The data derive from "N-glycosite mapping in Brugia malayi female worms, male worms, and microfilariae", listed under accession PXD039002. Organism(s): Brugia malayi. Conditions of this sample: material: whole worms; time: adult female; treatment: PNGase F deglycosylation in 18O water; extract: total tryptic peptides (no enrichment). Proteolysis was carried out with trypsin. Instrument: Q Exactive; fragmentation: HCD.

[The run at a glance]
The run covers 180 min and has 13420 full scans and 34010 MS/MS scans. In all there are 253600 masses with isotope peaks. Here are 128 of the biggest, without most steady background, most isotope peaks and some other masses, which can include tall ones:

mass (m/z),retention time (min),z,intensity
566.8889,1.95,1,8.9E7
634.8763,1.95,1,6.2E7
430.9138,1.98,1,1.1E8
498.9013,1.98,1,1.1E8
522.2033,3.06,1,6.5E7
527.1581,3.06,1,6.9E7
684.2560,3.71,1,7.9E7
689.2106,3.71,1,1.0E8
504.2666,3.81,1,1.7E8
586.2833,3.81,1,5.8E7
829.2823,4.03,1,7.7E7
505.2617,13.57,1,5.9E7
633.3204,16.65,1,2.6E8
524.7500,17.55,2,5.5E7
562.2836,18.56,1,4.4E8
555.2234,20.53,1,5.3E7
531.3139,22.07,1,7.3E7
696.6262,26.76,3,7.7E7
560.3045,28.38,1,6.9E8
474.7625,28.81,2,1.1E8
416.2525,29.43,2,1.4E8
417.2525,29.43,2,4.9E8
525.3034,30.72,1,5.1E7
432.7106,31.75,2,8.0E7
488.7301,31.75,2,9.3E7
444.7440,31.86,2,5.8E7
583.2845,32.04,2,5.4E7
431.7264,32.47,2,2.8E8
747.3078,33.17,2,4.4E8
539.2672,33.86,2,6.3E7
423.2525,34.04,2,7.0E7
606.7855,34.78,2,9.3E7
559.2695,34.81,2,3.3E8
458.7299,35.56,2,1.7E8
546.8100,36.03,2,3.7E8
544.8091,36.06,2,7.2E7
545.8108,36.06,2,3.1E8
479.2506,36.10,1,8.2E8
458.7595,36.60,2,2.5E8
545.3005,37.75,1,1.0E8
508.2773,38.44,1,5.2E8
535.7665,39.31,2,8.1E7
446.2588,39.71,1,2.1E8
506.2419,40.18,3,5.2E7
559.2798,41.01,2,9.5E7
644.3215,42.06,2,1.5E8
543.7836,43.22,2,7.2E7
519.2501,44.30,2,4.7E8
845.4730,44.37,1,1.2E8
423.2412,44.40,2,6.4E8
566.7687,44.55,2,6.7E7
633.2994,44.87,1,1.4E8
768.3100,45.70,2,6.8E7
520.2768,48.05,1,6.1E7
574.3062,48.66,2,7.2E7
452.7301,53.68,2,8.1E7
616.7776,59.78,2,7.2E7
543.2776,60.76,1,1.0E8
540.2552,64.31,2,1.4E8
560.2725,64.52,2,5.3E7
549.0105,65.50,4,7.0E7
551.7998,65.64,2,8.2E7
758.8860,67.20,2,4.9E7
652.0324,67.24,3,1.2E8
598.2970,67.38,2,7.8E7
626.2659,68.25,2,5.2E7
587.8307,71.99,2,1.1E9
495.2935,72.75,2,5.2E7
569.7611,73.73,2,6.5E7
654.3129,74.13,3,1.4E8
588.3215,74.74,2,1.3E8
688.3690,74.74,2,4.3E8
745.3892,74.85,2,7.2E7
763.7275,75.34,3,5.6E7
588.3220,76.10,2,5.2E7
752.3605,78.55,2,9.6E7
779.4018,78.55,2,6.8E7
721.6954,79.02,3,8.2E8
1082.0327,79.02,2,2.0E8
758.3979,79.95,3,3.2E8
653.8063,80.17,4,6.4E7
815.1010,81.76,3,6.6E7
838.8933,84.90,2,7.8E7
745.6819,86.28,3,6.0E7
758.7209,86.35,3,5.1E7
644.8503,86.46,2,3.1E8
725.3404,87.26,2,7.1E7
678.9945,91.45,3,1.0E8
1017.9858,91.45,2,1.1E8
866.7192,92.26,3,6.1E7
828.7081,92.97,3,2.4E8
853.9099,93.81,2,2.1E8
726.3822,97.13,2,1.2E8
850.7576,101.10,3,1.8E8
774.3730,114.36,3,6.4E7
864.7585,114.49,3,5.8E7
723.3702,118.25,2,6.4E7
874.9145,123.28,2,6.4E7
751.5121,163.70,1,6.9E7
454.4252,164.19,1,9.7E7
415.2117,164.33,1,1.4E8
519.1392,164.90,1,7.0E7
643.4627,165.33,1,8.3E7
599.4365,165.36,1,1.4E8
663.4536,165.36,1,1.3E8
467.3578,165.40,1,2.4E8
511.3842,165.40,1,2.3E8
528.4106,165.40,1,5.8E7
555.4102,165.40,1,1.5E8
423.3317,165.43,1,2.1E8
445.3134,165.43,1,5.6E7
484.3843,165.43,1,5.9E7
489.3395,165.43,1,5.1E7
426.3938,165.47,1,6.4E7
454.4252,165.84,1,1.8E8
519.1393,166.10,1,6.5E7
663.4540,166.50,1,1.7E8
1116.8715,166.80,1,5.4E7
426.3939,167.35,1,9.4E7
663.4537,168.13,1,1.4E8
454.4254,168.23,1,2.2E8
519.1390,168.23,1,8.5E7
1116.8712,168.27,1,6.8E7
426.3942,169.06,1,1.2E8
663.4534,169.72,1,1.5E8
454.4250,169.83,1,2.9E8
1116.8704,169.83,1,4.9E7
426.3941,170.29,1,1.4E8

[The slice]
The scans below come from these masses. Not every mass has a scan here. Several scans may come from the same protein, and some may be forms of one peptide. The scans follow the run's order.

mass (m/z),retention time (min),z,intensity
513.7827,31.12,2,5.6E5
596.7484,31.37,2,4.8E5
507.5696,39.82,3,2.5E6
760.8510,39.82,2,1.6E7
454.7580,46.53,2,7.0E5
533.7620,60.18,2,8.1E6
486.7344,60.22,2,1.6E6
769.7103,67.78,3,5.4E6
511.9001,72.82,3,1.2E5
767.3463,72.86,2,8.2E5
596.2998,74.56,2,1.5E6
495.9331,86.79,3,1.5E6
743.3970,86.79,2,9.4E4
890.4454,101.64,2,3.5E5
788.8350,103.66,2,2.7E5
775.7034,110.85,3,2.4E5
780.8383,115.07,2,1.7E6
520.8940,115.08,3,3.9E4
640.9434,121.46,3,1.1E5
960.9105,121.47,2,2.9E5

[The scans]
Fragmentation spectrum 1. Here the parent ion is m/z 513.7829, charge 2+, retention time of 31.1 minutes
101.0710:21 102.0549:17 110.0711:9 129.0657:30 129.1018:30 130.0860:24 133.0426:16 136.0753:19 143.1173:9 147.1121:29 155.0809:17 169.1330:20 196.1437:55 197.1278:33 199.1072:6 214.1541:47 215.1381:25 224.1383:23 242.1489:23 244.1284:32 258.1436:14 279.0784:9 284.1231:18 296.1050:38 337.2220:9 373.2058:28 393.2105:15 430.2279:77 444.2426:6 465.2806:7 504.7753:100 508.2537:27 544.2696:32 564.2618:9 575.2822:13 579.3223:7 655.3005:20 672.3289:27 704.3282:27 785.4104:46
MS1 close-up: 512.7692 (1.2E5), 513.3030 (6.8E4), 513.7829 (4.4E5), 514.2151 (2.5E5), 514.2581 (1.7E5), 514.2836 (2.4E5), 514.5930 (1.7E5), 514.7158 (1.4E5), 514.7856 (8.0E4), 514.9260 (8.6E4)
Annotated peaks: 147.11 [y1 +K], 430.23 [y4 +PGE], 544.27 [y5 +N], 672.33 [y6 +Q], 785.41 [y7 +I], 393.21 [y7(2+)], 242.15 [b2 +QI], 129.10 [y1-18], 130.09 [y1-17], 258.14 [y2-18], 655.30 [y6-17], 224.14 [b2-18], 337.22 [b3-18], 465.28 [b4-18], 579.32 [b5-18], 101.07 [a1], 214.15 [a2], 504.78 [parent-18(2+)], 155.08 [int PG], 284.12 [int PGE], 102.05 [immonium E]
Proposed sequence: QIIQNPGEK
Confidence: high, 99%
Runners-up: nothing close
Source protein: Bm6238 (Bm6238, A0A0K0JMB2)

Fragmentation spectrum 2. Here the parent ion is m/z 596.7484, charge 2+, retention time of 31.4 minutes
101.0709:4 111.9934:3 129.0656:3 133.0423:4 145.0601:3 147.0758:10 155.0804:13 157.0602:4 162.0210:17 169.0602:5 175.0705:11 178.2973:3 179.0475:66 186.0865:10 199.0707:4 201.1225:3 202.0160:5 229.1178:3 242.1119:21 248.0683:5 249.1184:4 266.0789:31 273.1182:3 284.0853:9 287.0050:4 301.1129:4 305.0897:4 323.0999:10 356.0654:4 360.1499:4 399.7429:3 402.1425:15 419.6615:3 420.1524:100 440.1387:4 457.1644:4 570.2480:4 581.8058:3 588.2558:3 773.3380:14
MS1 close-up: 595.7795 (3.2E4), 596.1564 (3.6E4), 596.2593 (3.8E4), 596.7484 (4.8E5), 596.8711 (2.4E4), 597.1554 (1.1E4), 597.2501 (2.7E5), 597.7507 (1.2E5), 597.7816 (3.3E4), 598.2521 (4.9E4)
Annotated peaks: 179.05 [y1 +C(+57.02)], 266.08 [y2 +S], 323.10 [y3 +G], 420.15 [y4 +P], 175.07 [b2 +SS], 360.15 [b4 +GQ], 588.26 [b6 +DL], 773.34 [b8 +GQ], 248.07 [y2-18], 305.09 [y3-18], 402.14 [y4-18], 157.06 [b2-18], 457.16 [b5-18], 570.25 [b6-18], 147.08 [a2], 145.06 [int SG], 155.08 [int PG], 186.09 [int GQ], 201.12 [int DL-28], 229.12 [int DL], 242.11 [int PGS], 273.12 [int SGQ], 301.11 [int GQD], 101.07 [immonium Q], 133.04 [immonium C(cam)]
Proposed sequence: SSGQDLGQPGSC(+57.02)
Confidence: high, 99%
Runners-up: nothing close
Source protein: BMA-EMB-9, isoform a (Bma-emb-9, A0A1I9G4A2)

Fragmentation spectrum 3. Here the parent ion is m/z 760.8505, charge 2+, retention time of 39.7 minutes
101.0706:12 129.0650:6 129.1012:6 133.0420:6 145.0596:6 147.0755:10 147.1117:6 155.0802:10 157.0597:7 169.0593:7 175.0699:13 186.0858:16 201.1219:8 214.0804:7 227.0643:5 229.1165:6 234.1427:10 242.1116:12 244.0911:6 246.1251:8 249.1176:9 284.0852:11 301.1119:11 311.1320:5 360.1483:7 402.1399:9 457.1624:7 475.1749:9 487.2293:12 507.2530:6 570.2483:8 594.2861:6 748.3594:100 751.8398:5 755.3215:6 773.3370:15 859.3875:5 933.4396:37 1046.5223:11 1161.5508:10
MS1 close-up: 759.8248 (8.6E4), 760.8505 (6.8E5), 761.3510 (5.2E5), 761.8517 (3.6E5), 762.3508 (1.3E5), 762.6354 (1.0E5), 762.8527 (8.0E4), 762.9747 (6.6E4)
Compared with scan 2, the neutral mass is about 328.20 Da heavier. Shared peaks include scan 2's b2, b4 and b8. Shifted by that mass: that scan's y1 to 507.25 (y4 here), y2 to 594.29 (y5 here), y4 to 748.36 (y7 here).
Annotated peaks: 147.11 [y1 +K], 234.14 [y2 +S], 507.25 [y4 +C(+57.02)L], 594.29 [y5 +S], 748.36 [y7 +PG], 933.44 [y9 +GQ], 1046.52 [y10 +L], 1161.55 [y11 +D], 175.07 [b2 +SS], 360.15 [b4 +GQ], 475.17 [b5 +D], 773.34 [b8 +LGQ], 129.10 [y1-18], 859.39 [y8-17], 157.06 [b2-18], 214.08 [b3-18], 457.16 [b5-18], 570.25 [b6-18], 755.32 [b8-18], 147.08 [a2], 751.84 [parent-18(2+)], 145.06 [int SG], 155.08 [int PG], 186.09 [int GQ], 201.12 [int LS], 229.12 [int DL], 242.11 [int PGS], 244.09 [int QD], 301.11 [int GQD], 402.14 [int PGSC(+57.02)], 101.07 [immonium Q], 133.04 [immonium C(cam)]
Proposed sequence: SSGQDLGQPGSC(+57.02)LSK
Confidence: high, 99%
Runners-up: nothing close
Source protein: BMA-EMB-9, isoform a (Bma-emb-9, A0A1I9G4A2)

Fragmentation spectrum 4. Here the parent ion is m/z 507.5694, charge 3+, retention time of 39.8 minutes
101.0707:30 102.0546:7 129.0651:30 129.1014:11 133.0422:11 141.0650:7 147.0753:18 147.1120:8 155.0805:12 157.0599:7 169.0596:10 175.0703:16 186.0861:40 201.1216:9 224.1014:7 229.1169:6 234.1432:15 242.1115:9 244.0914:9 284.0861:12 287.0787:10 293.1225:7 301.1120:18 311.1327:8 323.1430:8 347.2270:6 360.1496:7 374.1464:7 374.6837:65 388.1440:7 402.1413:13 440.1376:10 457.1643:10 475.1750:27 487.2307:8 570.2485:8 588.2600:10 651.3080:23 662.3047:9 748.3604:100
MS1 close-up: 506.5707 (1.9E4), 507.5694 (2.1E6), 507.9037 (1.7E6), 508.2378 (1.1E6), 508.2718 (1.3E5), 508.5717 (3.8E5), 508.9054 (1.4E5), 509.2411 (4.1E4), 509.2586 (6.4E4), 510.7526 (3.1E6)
Same neutral mass as scan 3, at another charge and at about the same time. Shared peaks include scan 3's b2, b4, b5, y1, y2 and y7.
Annotated peaks: 147.11 [y1 +K], 234.14 [y2 +S], 347.23 [y3 +L], 651.31 [y6 +GSC(+57.02)], 748.36 [y7 +P], 374.68 [y7(2+)], 175.07 [b2 +SS], 360.15 [b4 +GQ], 475.18 [b5 +D], 588.26 [b6 +L], 129.10 [y1-18], 157.06 [b2-18], 457.16 [b5-18], 570.25 [b6-18], 147.08 [a2], 155.08 [int PG], 186.09 [int GQ], 201.12 [int LS], 224.10 [int PGS-18], 229.12 [int DL], 242.11 [int PGS], 244.09 [int QD], 301.11 [int GQD], 388.14 [int SGQD], 402.14 [int PGSC(+57.02)], 101.07 [immonium Q], 133.04 [immonium C(cam)]
Proposed sequence: SSGQDLGQPGSC(+57.02)LSK
Confidence: high, 99%
Runners-up: nothing close
Source protein: BMA-EMB-9, isoform a (Bma-emb-9, A0A1I9G4A2)

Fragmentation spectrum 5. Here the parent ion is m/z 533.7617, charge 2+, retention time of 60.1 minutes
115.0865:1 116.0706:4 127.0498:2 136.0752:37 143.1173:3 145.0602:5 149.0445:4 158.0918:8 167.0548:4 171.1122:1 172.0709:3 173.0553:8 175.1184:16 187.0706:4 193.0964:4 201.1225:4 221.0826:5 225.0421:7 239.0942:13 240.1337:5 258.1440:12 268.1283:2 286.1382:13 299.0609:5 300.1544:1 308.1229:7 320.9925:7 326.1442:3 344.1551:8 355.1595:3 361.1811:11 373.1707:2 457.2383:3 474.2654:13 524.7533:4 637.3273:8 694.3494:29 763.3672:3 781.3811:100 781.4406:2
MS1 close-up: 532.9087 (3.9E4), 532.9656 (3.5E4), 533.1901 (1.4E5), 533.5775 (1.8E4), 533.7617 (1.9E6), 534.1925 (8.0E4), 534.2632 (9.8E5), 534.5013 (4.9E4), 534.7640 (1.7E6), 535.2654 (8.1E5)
Annotated peaks: 175.12 [y1 +R], 361.18 [y3 +GE], 474.27 [y4 +L], 637.33 [y5 +Y], 694.35 [y6 +G], 781.38 [y7 +S], 173.06 [b2 +DG], 286.14 [b3 +I], 373.17 [b4 +S], 158.09 [y1-17], 344.16 [y3-17], 457.24 [y4-17], 268.13 [b3-18], 355.16 [b4-18], 145.06 [a2], 258.14 [a3], 524.75 [parent-18(2+)], 143.12 [int GI-28], 171.11 [int GI], 187.07 [int GE], 201.12 [int IS], 300.15 [int LGE], 308.12 [int SGY], 136.08 [immonium Y]
Proposed sequence: DGISGYLGER
Confidence: high, 99%
Runners-up: nothing close
Source protein: BMA-EMB-9, isoform a (Bma-emb-9, A0A1I9G4A2)

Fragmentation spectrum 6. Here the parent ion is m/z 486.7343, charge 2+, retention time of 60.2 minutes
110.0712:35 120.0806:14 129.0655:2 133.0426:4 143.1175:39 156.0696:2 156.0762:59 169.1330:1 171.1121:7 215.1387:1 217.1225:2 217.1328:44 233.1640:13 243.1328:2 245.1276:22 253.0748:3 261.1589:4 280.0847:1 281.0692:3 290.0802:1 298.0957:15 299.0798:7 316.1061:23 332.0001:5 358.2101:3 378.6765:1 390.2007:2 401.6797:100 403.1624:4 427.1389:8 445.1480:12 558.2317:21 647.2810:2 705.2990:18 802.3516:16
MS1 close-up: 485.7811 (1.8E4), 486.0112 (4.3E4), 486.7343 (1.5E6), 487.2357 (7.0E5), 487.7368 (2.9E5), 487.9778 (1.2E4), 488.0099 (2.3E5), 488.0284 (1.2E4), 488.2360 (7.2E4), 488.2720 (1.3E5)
Annotated peaks: 156.08 [y1 +H], 316.11 [y2 +C(+57.02)], 445.15 [y3 +E], 558.23 [y4 +I], 705.30 [y5 +F], 802.35 [y6 +P], 401.68 [y6(2+)], 171.11 [b2 +AV], 298.10 [y2-18], 427.14 [y3-18], 143.12 [a2], 215.14 [int IE-28], 217.13 [int PF-28], 233.16 [int FI-28], 243.13 [int IE], 245.13 [int PF], 261.16 [int FI], 290.08 [int EC(+57.02)], 358.21 [int PFI], 390.20 [int FIE], 403.16 [int IEC(+57.02)], 647.28 [int PFIEC(+57.02)], 110.07 [immonium H], 120.08 [immonium F], 133.04 [immonium C(cam)]
Proposed sequence: AVPFIEC(+57.02)H
Confidence: high, 99%
Runners-up: nothing close
Source protein: BMA-EMB-9, isoform a (Bma-emb-9, A0A1I9G4A2)

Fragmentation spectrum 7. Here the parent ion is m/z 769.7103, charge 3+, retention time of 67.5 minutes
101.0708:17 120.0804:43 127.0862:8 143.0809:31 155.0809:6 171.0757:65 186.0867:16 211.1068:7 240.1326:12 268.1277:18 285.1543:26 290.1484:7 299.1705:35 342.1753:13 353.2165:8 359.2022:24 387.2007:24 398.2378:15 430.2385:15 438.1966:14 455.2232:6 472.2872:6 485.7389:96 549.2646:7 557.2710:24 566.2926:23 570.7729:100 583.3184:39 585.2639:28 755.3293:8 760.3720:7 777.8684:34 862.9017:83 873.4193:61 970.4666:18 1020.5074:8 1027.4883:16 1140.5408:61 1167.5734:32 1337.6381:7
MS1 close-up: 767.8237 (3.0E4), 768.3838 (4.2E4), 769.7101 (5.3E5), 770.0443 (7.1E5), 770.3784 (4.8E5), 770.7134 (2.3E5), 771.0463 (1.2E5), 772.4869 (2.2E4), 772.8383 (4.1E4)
Annotated peaks: 359.20 [y3 +PSR], 430.24 [y4 +A], 760.37 [y7 +GSW], 873.42 [y8 +P(+15.99)], 970.47 [y9 +P], 485.74 [y9(2+)], 1027.49 [y10 +G], 1140.54 [y11 +P(+15.99)], 570.77 [y11(2+)], 777.87 [y15(2+)], 862.90 [y17(2+) +P(+15.99)G], 299.17 [b3 +IGQ], 398.24 [b4 +V], 583.32 [b6 +GQ], 1020.51 [b11], 1167.57 [b12 +F], 1337.64 [b14 +P(+15.99)G], 342.18 [y3-17], 566.29 [b6-17], 127.09 [int GP-28], 143.08 [int P(+15.99)G-28], 155.08 [int GP], 171.08 [int P(+15.99)G], 186.09 [int GQ], 211.11 [int PP(+15.99)], 268.13 [int P(+15.99)GP], 285.15 [int GQV], 438.20 [int P(+15.99)GPP(+15.99)G], 585.26 [int P(+15.99)GPP(+15.99)GF], 101.07 [immonium Q], 120.08 [immonium F]
Proposed sequence: IGQVGQP(+15.99)GPP(+15.99)GFP(+15.99)GPP(+15.99)GSWAPSR
Confidence: medium, 70%
Runners-up: nothing close
Source protein: BMA-EMB-9, isoform a (Bma-emb-9, A0A1I9G4A2), if the peptide is right

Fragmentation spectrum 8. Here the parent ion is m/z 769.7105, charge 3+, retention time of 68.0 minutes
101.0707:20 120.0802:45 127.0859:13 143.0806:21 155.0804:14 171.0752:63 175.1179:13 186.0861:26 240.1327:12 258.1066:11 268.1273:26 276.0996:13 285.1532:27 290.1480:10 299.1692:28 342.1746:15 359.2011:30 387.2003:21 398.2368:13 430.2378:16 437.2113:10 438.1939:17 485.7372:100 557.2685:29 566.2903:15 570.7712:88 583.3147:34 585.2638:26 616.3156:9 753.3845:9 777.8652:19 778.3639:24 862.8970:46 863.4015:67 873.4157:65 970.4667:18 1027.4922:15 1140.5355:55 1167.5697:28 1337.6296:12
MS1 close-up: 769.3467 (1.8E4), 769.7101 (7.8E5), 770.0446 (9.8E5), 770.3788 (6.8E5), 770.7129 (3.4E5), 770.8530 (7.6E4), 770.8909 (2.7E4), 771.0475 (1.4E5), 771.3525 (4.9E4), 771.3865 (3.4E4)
Annotated peaks: 175.12 [y1 +R], 359.20 [y3 +PS], 430.24 [y4 +A], 616.32 [y5 +W], 873.42 [y8 +P(+15.99)GS], 437.21 [y8(2+)], 970.47 [y9 +P], 485.74 [y9(2+)], 1027.49 [y10 +G], 1140.54 [y11 +P(+15.99)], 570.77 [y11(2+)], 777.87 [y15(2+)], 862.90 [y17(2+) +P(+15.99)G], 299.17 [b3 +IGQ], 398.24 [b4 +V], 583.31 [b6 +GQ], 753.38 [b8 +P(+15.99)G], 1167.57 [b12], 1337.63 [b14 +P(+15.99)G], 342.17 [y3-17], 566.29 [b6-17], 127.09 [int GP-28], 143.08 [int P(+15.99)G-28], 155.08 [int GP], 171.08 [int P(+15.99)G], 186.09 [int GQ], 258.11 [int P(+15.99)GS], 268.13 [int P(+15.99)GP], 285.15 [int GQV], 438.19 [int P(+15.99)GPP(+15.99)G], 585.26 [int P(+15.99)GPP(+15.99)GF], 101.07 [immonium Q], 120.08 [immonium F], 778.36 [y15(2+) 13C], 863.40 [y17(2+) 13C]
Proposed sequence: IGQVGQP(+15.99)GPP(+15.99)GFP(+15.99)GPP(+15.99)GSWAPSR
Confidence: medium, 70%
Runners-up: nothing close
Source protein: BMA-EMB-9, isoform a (Bma-emb-9, A0A1I9G4A2), if the peptide is right

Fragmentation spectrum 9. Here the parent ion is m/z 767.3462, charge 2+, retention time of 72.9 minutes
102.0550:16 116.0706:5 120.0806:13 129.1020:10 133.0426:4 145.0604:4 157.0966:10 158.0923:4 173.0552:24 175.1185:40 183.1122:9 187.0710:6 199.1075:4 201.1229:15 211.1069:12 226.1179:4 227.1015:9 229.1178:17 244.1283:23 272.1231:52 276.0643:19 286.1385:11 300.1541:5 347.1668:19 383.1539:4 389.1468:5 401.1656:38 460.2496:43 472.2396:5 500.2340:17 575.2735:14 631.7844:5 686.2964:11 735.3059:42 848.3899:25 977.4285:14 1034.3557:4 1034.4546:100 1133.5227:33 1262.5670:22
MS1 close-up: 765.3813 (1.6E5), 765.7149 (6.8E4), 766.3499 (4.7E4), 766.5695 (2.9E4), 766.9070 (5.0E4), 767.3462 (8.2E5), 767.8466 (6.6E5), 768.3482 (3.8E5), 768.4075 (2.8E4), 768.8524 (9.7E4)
Annotated peaks: 175.12 [y1 +R], 347.17 [y3 +GD], 460.25 [y4 +L], 575.27 [y5 +D], 735.31 [y6 +C(+57.02)], 848.39 [y7 +I], 977.43 [y8 +E], 1034.45 [y9 +G], 1133.52 [y10 +V], 1262.57 [y11 +E], 631.78 [y11(2+)], 173.06 [b2 +DG], 272.12 [b3 +V], 401.17 [b4 +E], 500.23 [b5 +V], 686.30 [b7 +GE], 158.09 [y1-17], 383.15 [b4-18], 145.06 [a2], 244.13 [a3], 472.24 [a5], 129.10 [int GV-28], 157.10 [int GV], 187.07 [int GE], 201.12 [int VE-28], 211.11 [int VE-18], 229.12 [int VE], 276.06 [int C(+57.02)D], 286.14 [int GVE], 300.15 [int GEI], 389.15 [int IC(+57.02)D], 102.06 [immonium E], 133.04 [immonium C(cam)]
Proposed sequence: DGVEVGEIC(+57.02)DLGDR
Confidence: high, 99%
Runners-up: nothing close
Source protein: Bm6238 (Bm6238, A0A0K0JMB2)

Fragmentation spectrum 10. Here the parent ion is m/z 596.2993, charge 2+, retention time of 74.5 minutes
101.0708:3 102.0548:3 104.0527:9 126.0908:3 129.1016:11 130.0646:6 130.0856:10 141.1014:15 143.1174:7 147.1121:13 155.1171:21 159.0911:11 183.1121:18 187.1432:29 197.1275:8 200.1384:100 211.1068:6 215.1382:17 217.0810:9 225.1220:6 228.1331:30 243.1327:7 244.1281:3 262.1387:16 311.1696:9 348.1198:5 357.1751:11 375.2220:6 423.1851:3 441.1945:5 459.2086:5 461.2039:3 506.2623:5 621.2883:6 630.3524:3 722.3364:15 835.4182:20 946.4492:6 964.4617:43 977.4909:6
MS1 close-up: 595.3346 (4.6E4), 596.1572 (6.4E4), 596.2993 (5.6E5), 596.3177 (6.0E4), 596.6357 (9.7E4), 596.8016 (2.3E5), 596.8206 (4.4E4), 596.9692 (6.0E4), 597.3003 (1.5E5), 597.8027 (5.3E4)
Annotated peaks: 147.11 [y1 +K], 262.14 [y2 +D], 375.22 [y3 +I], 506.26 [y4 +M], 621.29 [y5 +D], 722.34 [y6 +T], 835.42 [y7 +I], 964.46 [y8 +E], 228.13 [b2 +NI], 357.18 [b3 +E], 129.10 [y1-18], 130.09 [y1-17], 244.13 [y2-18], 946.45 [y8-18], 211.11 [b2-17], 200.14 [a2], 187.14 [int IT-28], 197.13 [int IT-18], 215.14 [int IT], 217.08 [int TD], 225.12 [int IE-18], 243.13 [int IE], 348.12 [int TDM], 459.21 [int EITD], 461.20 [int ITDM], 102.05 [immonium E], 104.05 [immonium M]
Proposed sequence: NIEITDMIDK
Confidence: high, 99%
Runners-up: nothing close
Source protein: Bm6238 (Bm6238, A0A0K0JMB2)

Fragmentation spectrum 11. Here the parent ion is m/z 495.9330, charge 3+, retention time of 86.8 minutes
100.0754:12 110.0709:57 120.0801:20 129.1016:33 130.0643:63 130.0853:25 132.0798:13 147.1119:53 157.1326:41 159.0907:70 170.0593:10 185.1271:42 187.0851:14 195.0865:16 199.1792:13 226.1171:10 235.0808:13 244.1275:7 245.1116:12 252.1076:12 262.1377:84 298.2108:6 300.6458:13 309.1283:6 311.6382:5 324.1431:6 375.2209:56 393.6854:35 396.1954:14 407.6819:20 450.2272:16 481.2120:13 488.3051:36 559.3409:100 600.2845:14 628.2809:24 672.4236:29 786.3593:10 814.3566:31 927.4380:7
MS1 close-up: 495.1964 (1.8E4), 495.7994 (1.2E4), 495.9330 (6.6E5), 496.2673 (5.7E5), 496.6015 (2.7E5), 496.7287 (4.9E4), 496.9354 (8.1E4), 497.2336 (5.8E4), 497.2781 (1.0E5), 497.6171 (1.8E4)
Annotated peaks: 147.11 [y1 +K], 262.14 [y2 +D], 375.22 [y3 +I], 488.31 [y4 +I], 559.34 [y5 +A], 672.42 [y6 +L], 481.21 [b5], 628.28 [b6 +F], 814.36 [b7 +W], 407.68 [b7(2+)], 927.44 [b8 +L], 129.10 [y1-18], 130.09 [y1-17], 244.13 [y2-18], 245.11 [y2-17], 600.28 [a6], 786.36 [a7], 157.13 [int LA-28], 185.13 [int LA], 195.09 [int HG], 252.11 [int NH], 298.21 [int LAI], 309.13 [int NHG], 110.07 [immonium H], 120.08 [immonium F], 159.09 [immonium W]
Proposed sequence: ATNHGFWLAIIDK
Confidence: high, 99%
Runners-up: nothing close
Source protein: BMA-EMB-9, isoform a (Bma-emb-9, A0A1I9G4A2)

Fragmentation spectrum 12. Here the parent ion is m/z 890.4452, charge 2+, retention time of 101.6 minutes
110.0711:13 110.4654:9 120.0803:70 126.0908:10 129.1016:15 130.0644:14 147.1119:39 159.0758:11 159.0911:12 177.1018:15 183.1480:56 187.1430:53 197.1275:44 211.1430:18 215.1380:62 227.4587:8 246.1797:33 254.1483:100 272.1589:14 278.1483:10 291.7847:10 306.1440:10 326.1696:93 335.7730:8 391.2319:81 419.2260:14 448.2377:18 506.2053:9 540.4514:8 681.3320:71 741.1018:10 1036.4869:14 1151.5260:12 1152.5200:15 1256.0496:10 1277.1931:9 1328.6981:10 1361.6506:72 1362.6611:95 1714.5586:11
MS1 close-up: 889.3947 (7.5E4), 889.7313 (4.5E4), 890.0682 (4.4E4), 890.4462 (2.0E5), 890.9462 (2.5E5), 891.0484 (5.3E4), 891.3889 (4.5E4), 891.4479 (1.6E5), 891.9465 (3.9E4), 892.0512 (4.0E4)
Annotated peaks: 147.11 [y1 +K], 246.18 [y2 +V], 448.24 [y4 +SD], 1036.49 [y9], 1151.53 [y10 +D], 1361.65 [y12 +PL], 681.33 [y12(2+)], 215.14 [b2 +IT], 272.16 [b3 +G], 419.23 [b4 +F], 129.10 [y1-18], 197.13 [b2-18], 254.15 [b3-18], 187.14 [a2], 391.23 [a4], 159.08 [int TG], 183.15 [int PL-28], 211.14 [int PL], 306.14 [int TGF], 326.17 [int PLD], 120.08 [immonium F], 1152.52 [y10 13C], 1362.66 [y12 13C]
Proposed sequence: ITGFPLDMNTLESDVK
Confidence: high, 99%
Runners-up: nothing close
Source protein: Bm6238 (Bm6238, A0A0K0JMB2)

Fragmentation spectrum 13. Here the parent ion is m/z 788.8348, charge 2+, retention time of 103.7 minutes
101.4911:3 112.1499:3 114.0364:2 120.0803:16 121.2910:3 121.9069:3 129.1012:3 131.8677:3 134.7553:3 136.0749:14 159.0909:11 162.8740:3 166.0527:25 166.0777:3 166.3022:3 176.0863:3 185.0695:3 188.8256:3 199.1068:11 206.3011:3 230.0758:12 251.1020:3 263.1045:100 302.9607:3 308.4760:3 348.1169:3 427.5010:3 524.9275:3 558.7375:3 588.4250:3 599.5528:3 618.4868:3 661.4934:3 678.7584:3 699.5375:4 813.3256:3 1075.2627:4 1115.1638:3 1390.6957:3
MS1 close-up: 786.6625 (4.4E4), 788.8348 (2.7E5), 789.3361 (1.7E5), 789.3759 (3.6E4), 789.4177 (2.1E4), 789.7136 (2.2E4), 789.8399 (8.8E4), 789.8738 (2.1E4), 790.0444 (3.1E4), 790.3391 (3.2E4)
Annotated peaks: 166.05 [y1 +M(+15.99)], 263.10 [y2 +P], 230.08 [b2 +ND], 813.33 [b6], 199.11 [y2-64], 251.10 [int YS], 120.08 [immonium F], 136.07 [immonium Y], 159.09 [immonium W]
Proposed sequence: NDYSFWLSTAEPM(+15.99)
Confidence: very low, 20%
Runners-up: NDYSFWLSTAEP(+15.99)M - very low, 15%
Localization is not certain.
Source protein: BMA-EMB-9, isoform a (Bma-emb-9, A0A1I9G4A2), if the peptide is right

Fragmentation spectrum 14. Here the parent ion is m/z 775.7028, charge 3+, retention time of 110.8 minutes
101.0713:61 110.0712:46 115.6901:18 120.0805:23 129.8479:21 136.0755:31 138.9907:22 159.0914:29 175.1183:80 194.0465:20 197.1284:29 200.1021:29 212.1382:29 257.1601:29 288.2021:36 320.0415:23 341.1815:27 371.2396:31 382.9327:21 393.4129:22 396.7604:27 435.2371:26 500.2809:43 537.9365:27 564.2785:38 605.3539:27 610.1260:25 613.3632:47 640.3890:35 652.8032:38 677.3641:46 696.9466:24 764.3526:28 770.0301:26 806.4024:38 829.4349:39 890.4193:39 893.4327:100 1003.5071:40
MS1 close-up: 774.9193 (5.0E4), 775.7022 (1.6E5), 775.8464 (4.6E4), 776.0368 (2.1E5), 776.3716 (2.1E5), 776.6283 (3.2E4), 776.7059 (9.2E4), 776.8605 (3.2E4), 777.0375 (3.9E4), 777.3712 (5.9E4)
Annotated peaks: -
Proposed sequence: no confident match

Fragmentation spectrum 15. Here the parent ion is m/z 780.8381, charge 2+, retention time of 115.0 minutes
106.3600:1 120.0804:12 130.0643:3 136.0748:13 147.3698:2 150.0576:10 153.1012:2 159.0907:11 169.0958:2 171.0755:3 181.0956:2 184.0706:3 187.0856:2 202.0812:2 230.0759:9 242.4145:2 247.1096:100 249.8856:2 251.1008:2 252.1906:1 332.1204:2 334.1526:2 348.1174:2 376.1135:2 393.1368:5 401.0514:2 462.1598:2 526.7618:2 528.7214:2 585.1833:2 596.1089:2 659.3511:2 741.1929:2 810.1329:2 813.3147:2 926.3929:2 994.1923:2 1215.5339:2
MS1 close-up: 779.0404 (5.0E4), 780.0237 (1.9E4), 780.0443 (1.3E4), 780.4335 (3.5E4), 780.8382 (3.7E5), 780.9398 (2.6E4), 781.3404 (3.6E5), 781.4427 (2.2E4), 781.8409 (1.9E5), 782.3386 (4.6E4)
Annotated peaks: 150.06 [y1 +M], 247.11 [y2 +P], 230.08 [b2 +ND], 393.14 [b3 +Y], 813.31 [b6 +SFW], 926.39 [b7 +L], 376.11 [b3-17], 462.16 [b4-18], 202.08 [a2], 251.10 [int YS], 334.15 [int FW], 120.08 [immonium F], 136.07 [immonium Y], 159.09 [immonium W]
Proposed sequence: NDYSFWLSTAEPM
Confidence: high, 99%
Runners-up: nothing close
Source protein: BMA-EMB-9, isoform a (Bma-emb-9, A0A1I9G4A2)

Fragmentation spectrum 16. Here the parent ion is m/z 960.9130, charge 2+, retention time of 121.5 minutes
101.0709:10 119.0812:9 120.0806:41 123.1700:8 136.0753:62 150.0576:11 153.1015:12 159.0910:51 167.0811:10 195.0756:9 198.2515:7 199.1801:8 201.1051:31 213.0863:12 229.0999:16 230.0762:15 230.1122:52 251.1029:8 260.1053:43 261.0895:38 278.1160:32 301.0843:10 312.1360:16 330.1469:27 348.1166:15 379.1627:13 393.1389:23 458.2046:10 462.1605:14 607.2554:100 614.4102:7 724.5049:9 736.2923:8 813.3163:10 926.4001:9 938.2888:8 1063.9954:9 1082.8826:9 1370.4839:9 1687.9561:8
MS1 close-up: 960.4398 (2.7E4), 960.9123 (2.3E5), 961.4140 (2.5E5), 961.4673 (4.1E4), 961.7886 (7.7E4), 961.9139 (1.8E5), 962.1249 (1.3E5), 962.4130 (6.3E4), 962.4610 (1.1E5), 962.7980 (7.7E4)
Relative to scan 15, this peptide measures about 360.15 Da heavier. Shared peaks include scan 15's b2, b3, b6, b7 and y1. Moved by the same mass: scan 15's y2 to 607.26 (y5 here).
Annotated peaks: 150.06 [y1 +M], 278.12 [y2 +Q], 379.16 [y3 +T], 607.26 [y5 +PM], 736.29 [y6 +E], 230.08 [b2 +ND], 393.14 [b3 +Y], 813.32 [b6 +SFW], 926.40 [b7 +L], 260.11 [y2-18], 261.09 [y2-17], 462.16 [b4-18], 201.11 [int PM-28], 229.10 [int PM], 230.11 [int TQ], 251.10 [int YS], 312.14 [int PMT-18], 330.15 [int PMT], 458.20 [int PMTQ], 101.07 [immonium Q], 120.08 [immonium F], 136.08 [immonium Y], 159.09 [immonium W]
Proposed sequence: NDYSFWLSTAEPMTQM
Confidence: high, 99%
Runners-up: nothing close
Source protein: BMA-EMB-9, isoform a (Bma-emb-9, A0A1I9G4A2)

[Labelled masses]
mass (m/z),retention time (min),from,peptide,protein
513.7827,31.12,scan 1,QIIQNPGEK,Bm6238 (A0A0K0JMB2)
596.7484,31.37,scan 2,SSGQDLGQPGSC(+57.02),Bma-emb-9
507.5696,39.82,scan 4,SSGQDLGQPGSC(+57.02)LSK,Bma-emb-9
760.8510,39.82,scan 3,SSGQDLGQPGSC(+57.02)LSK,Bma-emb-9
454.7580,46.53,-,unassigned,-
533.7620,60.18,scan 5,DGISGYLGER,Bma-emb-9
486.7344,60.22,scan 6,AVPFIEC(+57.02)H,Bma-emb-9
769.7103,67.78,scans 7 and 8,IGQVGQP(+15.99)GPP(+15.99)GFP(+15.99)GPP(+15.99)GSWAPSR (uncertain),"Bma-emb-9, if the peptide is right"
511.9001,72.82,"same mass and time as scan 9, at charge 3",DGVEVGEIC(+57.02)DLGDR,Bm6238 (A0A0K0JMB2)
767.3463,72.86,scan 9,DGVEVGEIC(+57.02)DLGDR,Bm6238 (A0A0K0JMB2)
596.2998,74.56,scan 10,NIEITDMIDK,Bm6238 (A0A0K0JMB2)
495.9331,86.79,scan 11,ATNHGFWLAIIDK,Bma-emb-9
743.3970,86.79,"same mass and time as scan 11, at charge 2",ATNHGFWLAIIDK,Bma-emb-9
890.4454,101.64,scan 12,ITGFPLDMNTLESDVK,Bm6238 (A0A0K0JMB2)
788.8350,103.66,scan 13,NDYSFWLSTAEPM(+15.99) (only a guess),"Bma-emb-9, if the peptide is right"
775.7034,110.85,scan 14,unassigned,-
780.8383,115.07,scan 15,NDYSFWLSTAEPM,Bma-emb-9
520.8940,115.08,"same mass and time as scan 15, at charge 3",NDYSFWLSTAEPM,Bma-emb-9
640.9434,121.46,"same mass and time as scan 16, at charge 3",NDYSFWLSTAEPMTQM,Bma-emb-9
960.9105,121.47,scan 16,NDYSFWLSTAEPMTQM,Bma-emb-9

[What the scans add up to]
- Scans 1, 9, 10 and 12: 4 peptides of Bm6238 (Bm6238, A0A0K0JMB2). These scans cover residues 54-67, 177-186, 214-222 and 347-362 of its 440 residues.
- Scans 2, 3, 4, 5, 6, 11, 15 and 16: 7 peptides of BMA-EMB-9, isoform a (Bma-emb-9, A0A1I9G4A2). These scans cover residues 1371-1380, 1574-1588, 1609-1624, 1702-1709 and 1718-1730 of its 1761 residues. Scans 7, 8 and 13 may belong here too.